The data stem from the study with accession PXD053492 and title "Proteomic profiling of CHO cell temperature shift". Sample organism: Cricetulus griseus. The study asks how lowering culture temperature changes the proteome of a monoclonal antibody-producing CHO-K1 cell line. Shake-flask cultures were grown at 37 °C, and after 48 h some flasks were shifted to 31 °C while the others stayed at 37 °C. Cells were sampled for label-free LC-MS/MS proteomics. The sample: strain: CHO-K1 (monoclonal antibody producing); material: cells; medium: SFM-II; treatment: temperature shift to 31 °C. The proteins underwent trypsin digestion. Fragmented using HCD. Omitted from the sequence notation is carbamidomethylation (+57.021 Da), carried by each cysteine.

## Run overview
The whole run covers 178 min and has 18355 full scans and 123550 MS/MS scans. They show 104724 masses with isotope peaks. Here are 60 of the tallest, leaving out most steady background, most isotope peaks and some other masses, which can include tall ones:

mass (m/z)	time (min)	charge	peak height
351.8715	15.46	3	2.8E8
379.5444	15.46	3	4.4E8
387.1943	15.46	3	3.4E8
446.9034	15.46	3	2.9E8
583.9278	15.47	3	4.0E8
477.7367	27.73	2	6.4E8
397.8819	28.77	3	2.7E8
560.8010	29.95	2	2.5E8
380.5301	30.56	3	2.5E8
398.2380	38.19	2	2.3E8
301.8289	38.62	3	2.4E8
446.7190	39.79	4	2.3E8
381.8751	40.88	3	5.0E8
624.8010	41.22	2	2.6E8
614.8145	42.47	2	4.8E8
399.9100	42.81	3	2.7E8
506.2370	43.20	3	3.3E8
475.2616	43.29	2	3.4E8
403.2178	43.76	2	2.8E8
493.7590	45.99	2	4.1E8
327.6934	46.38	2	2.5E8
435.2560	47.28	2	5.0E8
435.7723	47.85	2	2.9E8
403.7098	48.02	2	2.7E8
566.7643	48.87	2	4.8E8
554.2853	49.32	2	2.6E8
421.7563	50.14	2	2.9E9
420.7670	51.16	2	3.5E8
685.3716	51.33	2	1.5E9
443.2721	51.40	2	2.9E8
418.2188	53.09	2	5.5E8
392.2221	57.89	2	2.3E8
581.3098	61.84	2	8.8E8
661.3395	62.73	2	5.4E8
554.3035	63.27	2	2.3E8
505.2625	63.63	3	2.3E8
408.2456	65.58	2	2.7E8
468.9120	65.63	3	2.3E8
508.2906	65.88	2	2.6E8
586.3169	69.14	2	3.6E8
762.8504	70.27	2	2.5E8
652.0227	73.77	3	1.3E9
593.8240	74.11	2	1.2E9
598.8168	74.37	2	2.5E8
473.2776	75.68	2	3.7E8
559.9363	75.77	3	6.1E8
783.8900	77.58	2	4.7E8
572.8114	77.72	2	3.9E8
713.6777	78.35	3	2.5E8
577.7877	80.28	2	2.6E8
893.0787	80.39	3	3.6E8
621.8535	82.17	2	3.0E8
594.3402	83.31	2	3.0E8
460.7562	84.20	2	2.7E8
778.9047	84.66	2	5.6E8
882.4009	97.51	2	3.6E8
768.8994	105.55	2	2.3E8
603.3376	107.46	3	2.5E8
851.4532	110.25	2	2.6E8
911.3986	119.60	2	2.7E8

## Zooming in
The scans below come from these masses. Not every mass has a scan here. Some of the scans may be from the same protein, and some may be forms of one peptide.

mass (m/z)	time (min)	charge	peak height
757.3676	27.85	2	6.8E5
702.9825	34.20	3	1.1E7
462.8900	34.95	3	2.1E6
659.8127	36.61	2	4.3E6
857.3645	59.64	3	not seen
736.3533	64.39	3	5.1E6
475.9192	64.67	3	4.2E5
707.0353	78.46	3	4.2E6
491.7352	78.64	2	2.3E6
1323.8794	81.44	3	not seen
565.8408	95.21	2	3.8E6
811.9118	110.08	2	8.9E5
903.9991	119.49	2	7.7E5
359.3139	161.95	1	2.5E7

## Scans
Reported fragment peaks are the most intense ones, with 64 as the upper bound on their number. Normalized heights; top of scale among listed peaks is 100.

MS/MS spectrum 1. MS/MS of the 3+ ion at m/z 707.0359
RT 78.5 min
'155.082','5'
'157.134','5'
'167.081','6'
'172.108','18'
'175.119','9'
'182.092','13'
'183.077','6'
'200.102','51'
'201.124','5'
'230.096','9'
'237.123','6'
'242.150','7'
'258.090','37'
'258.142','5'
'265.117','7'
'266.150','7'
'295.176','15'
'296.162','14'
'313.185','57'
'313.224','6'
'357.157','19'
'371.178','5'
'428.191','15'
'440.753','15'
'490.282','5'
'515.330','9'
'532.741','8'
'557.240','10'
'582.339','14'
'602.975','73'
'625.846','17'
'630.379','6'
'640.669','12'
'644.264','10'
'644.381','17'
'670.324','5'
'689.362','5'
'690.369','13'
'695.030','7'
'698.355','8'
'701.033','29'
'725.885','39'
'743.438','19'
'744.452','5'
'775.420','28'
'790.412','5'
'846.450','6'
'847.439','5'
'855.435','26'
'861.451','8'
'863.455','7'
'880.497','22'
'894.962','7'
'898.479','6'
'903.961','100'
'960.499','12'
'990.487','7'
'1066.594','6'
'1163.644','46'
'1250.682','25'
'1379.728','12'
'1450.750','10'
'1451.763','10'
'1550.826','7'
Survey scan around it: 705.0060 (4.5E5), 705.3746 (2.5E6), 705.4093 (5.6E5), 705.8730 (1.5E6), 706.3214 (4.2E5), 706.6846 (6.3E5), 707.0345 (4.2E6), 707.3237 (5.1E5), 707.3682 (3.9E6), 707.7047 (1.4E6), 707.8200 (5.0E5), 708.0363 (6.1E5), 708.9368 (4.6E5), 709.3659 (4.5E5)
Matched peaks: 172.108 = a2, 175.119 = y1, 182.092 = b2-H2O, 183.077 = b2-NH3, 200.102 = b2, 230.096 = int. PC-CO, 242.150 = int. LQ, 258.090 = int. PC, 295.176 = b3-H2O, 296.162 = b3-NH3, 313.185 = b3, 357.157 = int. PCV, 440.753 = y7²⁺, 490.282 = y8²⁺, 515.330 = y4, 557.240 = int. PCVAE, 602.975 = y16³⁺, 625.846 = y11²⁺, 640.669 = y17³⁺, 690.369 = y12²⁺, 701.033 = parent-H2O³⁺, 725.885 = y13²⁺, 743.438 = y6, 775.420 = y14²⁺, 855.435 = y15²⁺, 880.497 = y7, 894.962 = y16-H2O²⁺, 903.961 = y16²⁺, 960.499 = y17²⁺, 1066.594 = y9, 1163.644 = y10, 1250.682 = y11, 1379.728 = y12, 1450.750 = y13, 1451.763 = y13 isotope
Best match: QALPCVAESPSVHVEVLQR, probability 99%

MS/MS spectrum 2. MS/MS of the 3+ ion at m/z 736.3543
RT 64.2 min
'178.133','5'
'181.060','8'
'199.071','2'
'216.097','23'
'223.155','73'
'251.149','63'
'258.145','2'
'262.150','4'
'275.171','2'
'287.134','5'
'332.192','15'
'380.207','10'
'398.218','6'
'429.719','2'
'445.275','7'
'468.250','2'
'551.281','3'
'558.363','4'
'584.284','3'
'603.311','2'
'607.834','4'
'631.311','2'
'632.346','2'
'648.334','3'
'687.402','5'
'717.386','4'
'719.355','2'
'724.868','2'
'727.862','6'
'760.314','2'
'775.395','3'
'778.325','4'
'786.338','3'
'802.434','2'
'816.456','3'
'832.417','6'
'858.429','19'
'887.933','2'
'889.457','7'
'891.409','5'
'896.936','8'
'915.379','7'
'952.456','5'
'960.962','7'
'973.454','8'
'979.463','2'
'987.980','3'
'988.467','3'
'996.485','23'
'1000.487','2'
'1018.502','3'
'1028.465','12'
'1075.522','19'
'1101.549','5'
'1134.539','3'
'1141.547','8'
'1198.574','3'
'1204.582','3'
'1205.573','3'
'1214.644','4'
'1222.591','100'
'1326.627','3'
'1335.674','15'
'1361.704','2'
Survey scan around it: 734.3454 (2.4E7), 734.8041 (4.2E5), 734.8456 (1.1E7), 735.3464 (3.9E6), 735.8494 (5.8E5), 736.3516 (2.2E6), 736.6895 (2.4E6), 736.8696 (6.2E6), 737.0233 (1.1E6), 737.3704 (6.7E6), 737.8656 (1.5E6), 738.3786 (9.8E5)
Matched peaks: 199.071 = b2-NH3, 216.097 = b2, 262.150 = y2, 287.134 = b3, 429.719 = y7²⁺, 551.281 = y9²⁺, 724.868 = y12²⁺, 775.395 = y13²⁺, 832.417 = y14²⁺, 858.429 = y7, 887.933 = y15-H2O²⁺, 896.936 = y15²⁺, 952.456 = y16-NH3²⁺, 960.962 = y16²⁺, 973.454 = y8, 987.980 = y17-NH3²⁺, 996.485 = y17²⁺, 1101.549 = y9, 1214.644 = y10, 1361.704 = y11
Best match: SQAQENTSFLKDPEQIESR, probability 99%
Apparently also in the isolation window: HIFGESDELIGQK/2 at m/z 736.87, with 251.149 = b2, 275.171 = y2, 332.192 = y3, 398.218 = b3, 445.275 = y4, 558.363 = y5, 584.284 = b5, 687.402 = y6, 786.338 = b7, 802.434 = y7, 889.457 = y8, 915.379 = b8, 1018.502 = y9, 1028.465 = b9, 1075.522 = y10, 1141.547 = b10, 1198.574 = b11, 1222.591 = y11, 1326.627 = b12, 1335.674 = y12

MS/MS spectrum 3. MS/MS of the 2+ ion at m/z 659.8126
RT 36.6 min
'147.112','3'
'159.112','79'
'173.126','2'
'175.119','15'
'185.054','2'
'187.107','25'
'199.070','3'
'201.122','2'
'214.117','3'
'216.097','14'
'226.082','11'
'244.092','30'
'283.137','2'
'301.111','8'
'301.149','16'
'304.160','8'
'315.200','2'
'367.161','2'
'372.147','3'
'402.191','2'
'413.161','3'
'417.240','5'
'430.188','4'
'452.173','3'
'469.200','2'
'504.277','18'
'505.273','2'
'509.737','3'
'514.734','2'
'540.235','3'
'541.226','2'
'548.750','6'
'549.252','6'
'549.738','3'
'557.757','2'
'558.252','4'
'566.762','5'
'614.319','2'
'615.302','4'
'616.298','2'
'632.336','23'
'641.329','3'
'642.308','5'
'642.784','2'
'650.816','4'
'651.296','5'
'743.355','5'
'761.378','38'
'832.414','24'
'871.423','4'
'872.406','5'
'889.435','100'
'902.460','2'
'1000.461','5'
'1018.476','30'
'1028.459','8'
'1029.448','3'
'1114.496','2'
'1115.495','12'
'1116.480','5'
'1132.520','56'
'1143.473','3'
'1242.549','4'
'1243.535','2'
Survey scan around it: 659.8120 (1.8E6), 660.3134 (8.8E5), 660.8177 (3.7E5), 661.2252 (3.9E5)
Matched peaks: 159.112 = a2, 173.126 = int. SL-CO, 175.119 = y1, 187.107 = b2, 201.122 = int. SL, 214.117 = int. VN, 216.097 = int. QS, 226.082 = int. NE-H2O, 244.092 = int. NE, 283.137 = b3-H2O, 301.111 = int. NEG, 301.149 = b3, 304.160 = y2, 413.161 = b4-NH3, 417.240 = y3, 430.188 = b4, 469.200 = b5-H2O, 504.277 = y4, 509.737 = y9²⁺, 540.235 = b6-H2O, 541.226 = b6-NH3, 557.757 = y10-H2O²⁺, 558.252 = b6, 566.762 = y10²⁺, 614.319 = y5-H2O, 615.302 = y5-NH3, 616.298 = y11²⁺, 632.336 = y5, 651.296 = parent-NH3²⁺, 761.378 = y6, 832.414 = y7, 871.423 = y8-H2O, 872.406 = y8-NH3, 889.435 = y8, 1000.461 = y9-H2O, 1018.476 = y9, 1115.495 = y10-NH3, 1132.520 = y10
Best match: SVNEGAEQSLER, probability 99%

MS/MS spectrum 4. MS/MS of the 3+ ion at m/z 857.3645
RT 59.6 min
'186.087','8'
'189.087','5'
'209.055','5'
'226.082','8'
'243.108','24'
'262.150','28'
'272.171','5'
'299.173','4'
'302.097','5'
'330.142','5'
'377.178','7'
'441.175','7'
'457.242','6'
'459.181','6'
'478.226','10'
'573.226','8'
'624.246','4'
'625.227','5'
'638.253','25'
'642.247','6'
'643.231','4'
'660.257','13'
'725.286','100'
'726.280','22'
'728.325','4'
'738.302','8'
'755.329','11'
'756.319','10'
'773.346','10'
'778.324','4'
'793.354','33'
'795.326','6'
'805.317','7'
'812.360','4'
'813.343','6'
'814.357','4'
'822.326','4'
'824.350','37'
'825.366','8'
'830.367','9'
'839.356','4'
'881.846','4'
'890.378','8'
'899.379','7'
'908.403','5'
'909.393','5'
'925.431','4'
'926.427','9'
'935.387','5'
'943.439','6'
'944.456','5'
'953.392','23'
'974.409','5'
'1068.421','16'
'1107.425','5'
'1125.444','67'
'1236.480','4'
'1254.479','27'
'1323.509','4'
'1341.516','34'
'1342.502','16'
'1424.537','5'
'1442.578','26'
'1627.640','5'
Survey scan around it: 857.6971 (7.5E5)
Matched peaks: 186.087 = int. GQ, 189.087 = int. TS, 226.082 = b2-NH3, 243.108 = b2, 262.150 = y2, 299.173 = int. LGQ, 302.097 = int. EGD, 330.142 = b3, 377.178 = y3, 441.175 = b4-H2O, 459.181 = b4, 478.226 = y4, 573.226 = b5, 638.253 = y5, 642.247 = b6-H2O, 643.231 = b6-NH3, 660.257 = b6, 725.286 = y6, 755.329 = b7-H2O, 756.319 = b7-NH3, 773.346 = b7, 805.317 = y15-H2O²⁺, 812.360 = b8-H2O, 813.343 = b8-NH3, 824.350 = y7, 830.367 = b8, 890.378 = y17-H2O²⁺, 899.379 = y17²⁺, 925.431 = b9-H2O, 926.427 = b9-NH3, 935.387 = y8-H2O, 943.439 = b9, 953.392 = y8, 1068.421 = y9, 1107.425 = y10-H2O, 1125.444 = y10, 1236.480 = y11-H2O, 1254.479 = y11, 1323.509 = y12-H2O, 1341.516 = y12, 1424.537 = y13-H2O, 1442.578 = y13, 1627.640 = y15
Best match: NQSENSIGLGQTSEGDEVSCTDSR, probability 99%

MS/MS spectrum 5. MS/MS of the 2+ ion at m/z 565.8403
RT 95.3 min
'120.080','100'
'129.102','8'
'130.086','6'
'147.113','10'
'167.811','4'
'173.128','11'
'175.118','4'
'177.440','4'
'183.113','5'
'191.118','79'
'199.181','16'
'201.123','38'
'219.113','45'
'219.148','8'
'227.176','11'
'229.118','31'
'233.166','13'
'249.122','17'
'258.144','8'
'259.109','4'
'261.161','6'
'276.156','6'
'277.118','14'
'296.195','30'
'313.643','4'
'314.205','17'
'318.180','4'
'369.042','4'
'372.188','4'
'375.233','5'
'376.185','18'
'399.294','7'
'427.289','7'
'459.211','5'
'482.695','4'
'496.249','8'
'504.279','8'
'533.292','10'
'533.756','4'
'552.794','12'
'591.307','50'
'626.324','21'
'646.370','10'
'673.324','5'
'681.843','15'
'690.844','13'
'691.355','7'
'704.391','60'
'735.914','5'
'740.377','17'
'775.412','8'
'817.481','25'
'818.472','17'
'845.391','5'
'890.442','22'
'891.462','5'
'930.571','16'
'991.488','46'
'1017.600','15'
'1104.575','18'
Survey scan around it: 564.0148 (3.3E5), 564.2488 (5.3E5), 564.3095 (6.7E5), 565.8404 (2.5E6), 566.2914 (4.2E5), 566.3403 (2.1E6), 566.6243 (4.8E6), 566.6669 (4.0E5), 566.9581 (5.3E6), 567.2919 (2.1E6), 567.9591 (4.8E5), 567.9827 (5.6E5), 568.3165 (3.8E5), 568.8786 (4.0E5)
Matched peaks: 173.128 = a2, 175.118 = y1, 183.113 = b2-H2O, 201.123 = b2, 296.195 = b3-H2O, 314.205 = b3, 375.233 = y3, 399.294 = a4, 427.289 = b4, 504.279 = y4, 591.307 = y5, 704.391 = y6, 817.481 = y7, 930.571 = y8, 1017.600 = y9
Best match: LSLLLSEISR, probability 99%
Apparently also in the isolation window: AFVEFLTDEIKEEK/3 at m/z 566.62, with 147.113 = y1, 219.113 = b2, 276.156 = y2, 318.180 = b3, 533.292 = y4, 646.370 = y5, 775.412 = y6, 890.442 = y7, 991.488 = y8, 1104.575 = y9

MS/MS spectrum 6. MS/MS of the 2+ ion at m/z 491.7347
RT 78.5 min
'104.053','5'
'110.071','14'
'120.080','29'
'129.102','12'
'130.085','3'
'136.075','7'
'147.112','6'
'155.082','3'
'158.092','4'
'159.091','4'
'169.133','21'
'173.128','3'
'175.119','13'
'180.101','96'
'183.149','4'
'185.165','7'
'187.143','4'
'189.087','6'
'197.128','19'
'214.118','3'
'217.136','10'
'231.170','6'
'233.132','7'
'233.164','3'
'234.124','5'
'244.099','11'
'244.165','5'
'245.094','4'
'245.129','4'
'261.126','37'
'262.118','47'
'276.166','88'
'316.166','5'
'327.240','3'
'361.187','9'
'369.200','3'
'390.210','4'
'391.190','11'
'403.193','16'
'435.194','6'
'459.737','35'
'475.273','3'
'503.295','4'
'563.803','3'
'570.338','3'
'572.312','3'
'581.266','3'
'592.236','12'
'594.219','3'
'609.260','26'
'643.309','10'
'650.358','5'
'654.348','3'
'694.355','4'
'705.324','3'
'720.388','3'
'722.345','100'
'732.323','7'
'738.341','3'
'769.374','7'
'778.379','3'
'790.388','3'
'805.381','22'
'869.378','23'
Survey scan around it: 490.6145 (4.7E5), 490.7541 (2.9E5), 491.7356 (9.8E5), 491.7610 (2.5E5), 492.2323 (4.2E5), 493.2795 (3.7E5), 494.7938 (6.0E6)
Matched peaks: 104.053 = immonium M, 158.092 = y1-NH3, 159.091 = immonium W, 175.119 = y1, 197.128 = b2-CH4SO, 233.132 = a2, 261.126 = b2, 276.166 = y2, 391.190 = y3, 403.193 = y6-CH4SO²⁺, 435.194 = y6²⁺, 459.737 = parent-CH4SO²⁺, 592.236 = y4-NH3, 594.219 = int. M(+15.99)IW(+31.99)D, 609.260 = y4, 643.309 = b5-CH4SO, 705.324 = y5-NH3, 722.345 = y5, 805.381 = y6-CH4SO, 869.378 = y6
Best match: LM(+15.99)IW(+31.99)DTR, probability 90%

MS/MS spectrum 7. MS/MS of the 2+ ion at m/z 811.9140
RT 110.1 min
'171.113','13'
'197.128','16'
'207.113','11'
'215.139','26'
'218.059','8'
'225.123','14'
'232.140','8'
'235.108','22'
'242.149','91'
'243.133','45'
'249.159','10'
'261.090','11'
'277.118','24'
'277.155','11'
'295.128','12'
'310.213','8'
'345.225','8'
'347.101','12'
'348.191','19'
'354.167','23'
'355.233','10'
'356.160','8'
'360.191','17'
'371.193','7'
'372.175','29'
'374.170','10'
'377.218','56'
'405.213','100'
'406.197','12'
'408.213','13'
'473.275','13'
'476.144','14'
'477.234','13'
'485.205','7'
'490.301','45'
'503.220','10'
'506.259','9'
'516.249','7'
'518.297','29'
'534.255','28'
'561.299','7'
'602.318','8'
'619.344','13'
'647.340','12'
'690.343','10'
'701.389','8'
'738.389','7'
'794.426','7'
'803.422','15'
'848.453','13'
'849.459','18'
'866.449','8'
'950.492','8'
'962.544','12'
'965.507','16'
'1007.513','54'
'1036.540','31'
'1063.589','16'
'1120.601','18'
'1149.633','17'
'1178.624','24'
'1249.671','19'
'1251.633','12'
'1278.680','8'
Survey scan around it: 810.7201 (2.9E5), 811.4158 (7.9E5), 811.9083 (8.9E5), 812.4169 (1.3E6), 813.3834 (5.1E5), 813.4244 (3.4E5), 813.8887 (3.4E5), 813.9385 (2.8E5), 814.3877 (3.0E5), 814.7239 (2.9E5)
Matched peaks: 215.139 = a2, 225.123 = b2-H2O, 243.133 = b2, 354.167 = b3-H2O, 372.175 = b3, 485.205 = b4-H2O, 503.220 = b4, 561.299 = y5, 690.343 = y6, 738.389 = y13-H2O²⁺, 803.422 = y7, 950.492 = y8, 1007.513 = y9, 1120.601 = y10, 1251.633 = y11
Best match: ELEMIGFIENNVSK, probability 90%
Apparently also in the isolation window: CGEEIAVQFVDMVK/2 at m/z 812.88, with 218.059 = b2, 347.101 = b3, 377.218 = y3, 476.144 = b4, 965.507 = y8, 1036.540 = y9, 1149.633 = y10, 1278.680 = y11

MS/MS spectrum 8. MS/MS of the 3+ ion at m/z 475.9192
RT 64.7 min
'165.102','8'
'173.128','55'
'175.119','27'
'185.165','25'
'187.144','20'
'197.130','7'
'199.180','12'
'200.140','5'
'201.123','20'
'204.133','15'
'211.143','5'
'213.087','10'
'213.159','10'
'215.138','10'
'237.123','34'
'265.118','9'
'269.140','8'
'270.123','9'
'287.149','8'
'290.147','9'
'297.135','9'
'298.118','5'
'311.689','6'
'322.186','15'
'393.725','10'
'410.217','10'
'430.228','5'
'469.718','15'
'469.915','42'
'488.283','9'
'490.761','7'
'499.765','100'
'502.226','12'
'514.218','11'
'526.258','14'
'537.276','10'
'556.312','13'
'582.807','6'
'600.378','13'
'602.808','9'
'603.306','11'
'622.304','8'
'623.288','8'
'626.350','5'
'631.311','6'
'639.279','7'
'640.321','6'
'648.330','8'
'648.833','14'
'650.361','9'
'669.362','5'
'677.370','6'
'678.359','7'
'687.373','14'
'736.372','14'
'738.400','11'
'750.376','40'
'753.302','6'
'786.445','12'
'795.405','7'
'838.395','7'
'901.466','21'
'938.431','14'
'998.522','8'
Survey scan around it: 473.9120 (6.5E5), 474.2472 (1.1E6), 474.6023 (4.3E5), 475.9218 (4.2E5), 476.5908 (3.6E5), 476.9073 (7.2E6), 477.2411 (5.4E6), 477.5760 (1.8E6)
Matched peaks: 204.133 = y2, 287.149 = a2, 297.135 = b2-H2O, 298.118 = b2-NH3, 393.725 = y7²⁺, 410.217 = b3-H2O, 430.228 = y4, 469.915 = parent-H2O³⁺, 490.761 = y9-H2O²⁺, 499.765 = y9²⁺, 556.312 = y10²⁺, 602.808 = b10-H2O²⁺, 603.306 = b10-NH3²⁺, 622.304 = b5-H2O, 623.288 = b5-NH3, 631.311 = b11-H2O²⁺, 669.362 = y6-H2O, 687.373 = y6, 786.445 = y7, 901.466 = y8, 998.522 = y9
Best match: QWLPDVTRPEGK, probability 99%

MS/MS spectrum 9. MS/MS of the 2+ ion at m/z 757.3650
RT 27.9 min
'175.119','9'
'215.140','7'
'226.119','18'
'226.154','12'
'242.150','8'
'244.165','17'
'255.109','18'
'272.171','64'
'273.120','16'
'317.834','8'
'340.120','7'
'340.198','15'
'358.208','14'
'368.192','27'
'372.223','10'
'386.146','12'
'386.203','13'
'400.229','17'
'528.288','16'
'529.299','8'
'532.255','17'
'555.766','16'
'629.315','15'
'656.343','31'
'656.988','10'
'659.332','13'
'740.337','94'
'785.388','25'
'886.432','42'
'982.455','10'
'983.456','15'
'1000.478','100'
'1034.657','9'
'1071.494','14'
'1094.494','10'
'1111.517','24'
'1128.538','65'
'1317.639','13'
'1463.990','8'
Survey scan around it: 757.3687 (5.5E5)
Matched peaks: 175.119 = y1, 215.140 = int. TL, 226.119 = int. QP, 242.150 = int. LQ, 255.109 = b4-H2O, 272.171 = y2, 273.120 = b4, 358.208 = a5, 368.192 = b5-H2O, 386.203 = b5, 400.229 = y3, 528.288 = y4, 555.766 = y9-H2O²⁺, 656.343 = y5, 785.388 = y6, 886.432 = y7, 983.456 = y8-NH3, 1000.478 = y8, 1111.517 = y9-NH3, 1128.538 = y9
Best match: GGGTLQNTEQQQPR, probability 99%

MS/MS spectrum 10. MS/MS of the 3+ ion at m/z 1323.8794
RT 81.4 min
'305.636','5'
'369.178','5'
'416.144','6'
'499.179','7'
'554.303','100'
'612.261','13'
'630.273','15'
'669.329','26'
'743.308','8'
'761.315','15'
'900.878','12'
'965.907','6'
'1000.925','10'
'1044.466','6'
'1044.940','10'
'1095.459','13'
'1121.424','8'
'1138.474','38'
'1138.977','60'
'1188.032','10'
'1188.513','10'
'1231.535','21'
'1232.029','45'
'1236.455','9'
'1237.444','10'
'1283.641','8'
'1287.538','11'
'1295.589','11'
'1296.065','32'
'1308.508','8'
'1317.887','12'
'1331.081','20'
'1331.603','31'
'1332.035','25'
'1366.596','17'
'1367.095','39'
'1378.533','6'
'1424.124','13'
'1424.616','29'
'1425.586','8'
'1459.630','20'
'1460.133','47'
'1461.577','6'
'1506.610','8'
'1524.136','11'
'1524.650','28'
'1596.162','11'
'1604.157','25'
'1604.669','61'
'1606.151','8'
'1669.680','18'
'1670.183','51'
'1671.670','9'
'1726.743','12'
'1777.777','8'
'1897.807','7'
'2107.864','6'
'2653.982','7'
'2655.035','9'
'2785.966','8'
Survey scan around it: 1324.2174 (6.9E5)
Matched peaks: 416.144 = b5, 499.179 = b6-H2O, 554.303 = y6, 612.261 = b7-H2O, 630.273 = b7, 669.329 = y7, 743.308 = b8-H2O, 761.315 = b8, 900.878 = y17²⁺, 1000.925 = y19²⁺, 1121.424 = b11, 1138.474 = y22²⁺, 1138.977 = y22²⁺ isotope, 1188.032 = y23²⁺, 1231.535 = y24²⁺, 1232.029 = y24²⁺ isotope, 1236.455 = b12, 1331.081 = y26²⁺, 1366.596 = y27²⁺, 1367.095 = y27²⁺ isotope, 1378.533 = b14, 1424.124 = y28²⁺, 1424.616 = y28²⁺ isotope, 1459.630 = y29²⁺, 1460.133 = y29²⁺ isotope, 1506.610 = b15, 1524.136 = y30²⁺, 1524.650 = y30²⁺ isotope, 1604.157 = y31²⁺, 1604.669 = y31²⁺ isotope, 1669.680 = y32²⁺, 1670.183 = y32²⁺ isotope, 1726.743 = y16-NH3
Best match: AGDGDTLMCEADAAQSVSTSAEGEETEERDADDPAGGPR via the M+2 peak, probability 80%; AGDGDTLMCEADAAQ(+0.98)SVSTSAEGEETEERDADDPAGGPR via the M+1 peak, probability 10%

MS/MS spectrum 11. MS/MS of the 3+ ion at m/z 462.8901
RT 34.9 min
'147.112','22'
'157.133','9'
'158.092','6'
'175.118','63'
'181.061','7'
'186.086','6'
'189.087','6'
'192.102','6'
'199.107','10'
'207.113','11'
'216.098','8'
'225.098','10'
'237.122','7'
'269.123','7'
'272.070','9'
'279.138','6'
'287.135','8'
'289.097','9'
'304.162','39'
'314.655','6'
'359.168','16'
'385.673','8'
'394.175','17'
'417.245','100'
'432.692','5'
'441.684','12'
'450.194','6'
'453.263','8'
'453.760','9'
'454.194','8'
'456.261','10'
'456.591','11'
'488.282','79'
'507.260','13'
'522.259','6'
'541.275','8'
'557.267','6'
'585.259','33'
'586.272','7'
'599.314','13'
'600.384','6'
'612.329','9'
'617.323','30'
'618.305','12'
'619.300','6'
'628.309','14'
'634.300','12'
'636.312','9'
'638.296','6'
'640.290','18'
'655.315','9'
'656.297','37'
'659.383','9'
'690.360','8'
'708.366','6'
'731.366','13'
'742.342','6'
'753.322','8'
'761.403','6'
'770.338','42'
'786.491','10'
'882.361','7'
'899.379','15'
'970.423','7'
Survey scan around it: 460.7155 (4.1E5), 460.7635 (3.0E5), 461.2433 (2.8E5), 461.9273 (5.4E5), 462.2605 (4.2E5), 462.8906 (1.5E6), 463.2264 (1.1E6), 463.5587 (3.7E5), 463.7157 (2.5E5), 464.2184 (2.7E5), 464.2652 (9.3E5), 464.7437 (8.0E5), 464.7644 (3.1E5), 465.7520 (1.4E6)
Matched peaks: 158.092 = y1-NH3, 175.118 = y1, 287.135 = y2-NH3, 304.162 = y2, 385.673 = b6²⁺, 417.245 = y3, 441.684 = b7-NH3²⁺, 450.194 = b7²⁺, 488.282 = y4, 599.314 = y5-H2O, 617.323 = y5, 753.322 = b6-NH3, 770.338 = b6, 882.361 = b7-NH3, 899.379 = b7, 970.423 = b8
Best match: (-17.03)-QREEMLEALER, probability 98%

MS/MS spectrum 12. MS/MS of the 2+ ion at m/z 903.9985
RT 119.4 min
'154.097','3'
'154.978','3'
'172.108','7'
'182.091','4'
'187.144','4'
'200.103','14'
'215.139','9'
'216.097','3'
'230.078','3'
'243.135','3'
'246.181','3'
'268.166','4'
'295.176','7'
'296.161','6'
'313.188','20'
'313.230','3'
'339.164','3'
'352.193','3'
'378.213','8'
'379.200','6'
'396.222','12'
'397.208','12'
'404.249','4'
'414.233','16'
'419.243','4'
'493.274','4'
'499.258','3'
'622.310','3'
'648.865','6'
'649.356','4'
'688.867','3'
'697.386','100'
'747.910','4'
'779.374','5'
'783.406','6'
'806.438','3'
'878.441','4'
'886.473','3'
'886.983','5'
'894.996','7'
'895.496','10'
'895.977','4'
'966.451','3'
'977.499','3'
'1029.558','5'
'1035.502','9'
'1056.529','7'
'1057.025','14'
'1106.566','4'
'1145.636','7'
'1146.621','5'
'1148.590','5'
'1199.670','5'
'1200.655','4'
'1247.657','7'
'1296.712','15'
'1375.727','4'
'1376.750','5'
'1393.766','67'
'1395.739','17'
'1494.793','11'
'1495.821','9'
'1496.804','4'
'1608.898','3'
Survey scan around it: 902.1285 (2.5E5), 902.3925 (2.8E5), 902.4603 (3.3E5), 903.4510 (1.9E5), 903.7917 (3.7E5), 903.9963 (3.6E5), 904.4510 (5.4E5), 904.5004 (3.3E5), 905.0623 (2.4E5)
Matched peaks: 172.108 = a2, 182.091 = b2-H2O, 187.144 = int. LT-CO, 200.103 = b2, 215.139 = int. LT, 230.078 = int. ND, 246.181 = y2, 268.166 = int. PGL, 295.176 = b3-H2O, 296.161 = b3-NH3, 313.188 = b3, 396.222 = b4-H2O, 397.208 = b4-NH3, 414.233 = b4, 493.274 = b5-H2O, 648.865 = y12²⁺, 688.867 = y13-NH3²⁺, 697.386 = y13²⁺, 747.910 = y14²⁺, 894.996 = parent-H2O²⁺, 895.496 = parent-NH3²⁺, 1029.558 = y9, 1106.566 = b11, 1199.670 = y11, 1296.712 = y12, 1376.750 = y13-NH3, 1393.766 = y13, 1494.793 = y14
Best match: QALTPPGLQEAINDLVK, probability 99%

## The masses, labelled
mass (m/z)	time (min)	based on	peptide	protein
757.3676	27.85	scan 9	GGGTLQNTEQQQPR	Lrrfip1
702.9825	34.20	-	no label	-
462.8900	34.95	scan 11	(-17.03)-QREEMLEALER	Lrrfip1
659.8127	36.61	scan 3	SVNEGAEQSLER	Lrrfip1
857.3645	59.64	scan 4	NQSENSIGLGQTSEGDEVSCTDSR	Lrrfip1
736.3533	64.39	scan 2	SQAQENTSFLKDPEQIESR	Lrrfip1
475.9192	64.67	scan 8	QWLPDVTRPEGK	Rbbp4
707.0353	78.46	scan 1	QALPCVAESPSVHVEVLQR	Trip13
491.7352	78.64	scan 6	LM(+15.99)IW(+31.99)DTR	Rbbp4
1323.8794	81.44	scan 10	AGDGDTLMCEADAAQSVSTSAEGEETEERDADDPAGGPR via the M+2 peak (uncertain)	Lrrfip1
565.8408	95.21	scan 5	LSLLLSEISR	Trip13
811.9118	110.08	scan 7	ELEMIGFIENNVSK	Trip13
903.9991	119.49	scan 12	QALTPPGLQEAINDLVK	Pgm3
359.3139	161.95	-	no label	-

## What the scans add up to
- Scans 1, 5 and 7: 3 peptides of Pachytene checkpoint protein 2 homolog (Trip13, A0A8C2LH85). These scans cover residues 10-28 and 355-378 of its 432 residues.
- Scans 2, 3, 4, 9, 10 and 11: 6 peptides of Leucine-rich repeat flightless-interacting protein 1 isoform X16 (Lrrfip1, A0A9J7K4B1). These scans cover residues 241-251, 344-357, 403-421, 458-481, 521-532 and 719-757 of its 844 residues.
- Scans 6 and 8: 2 peptides of Histone-binding protein RBBP4 isoform X2 (Rbbp4, A0A8C2MZG6). These scans cover residues 48-59 and 252-258 of its 425 residues.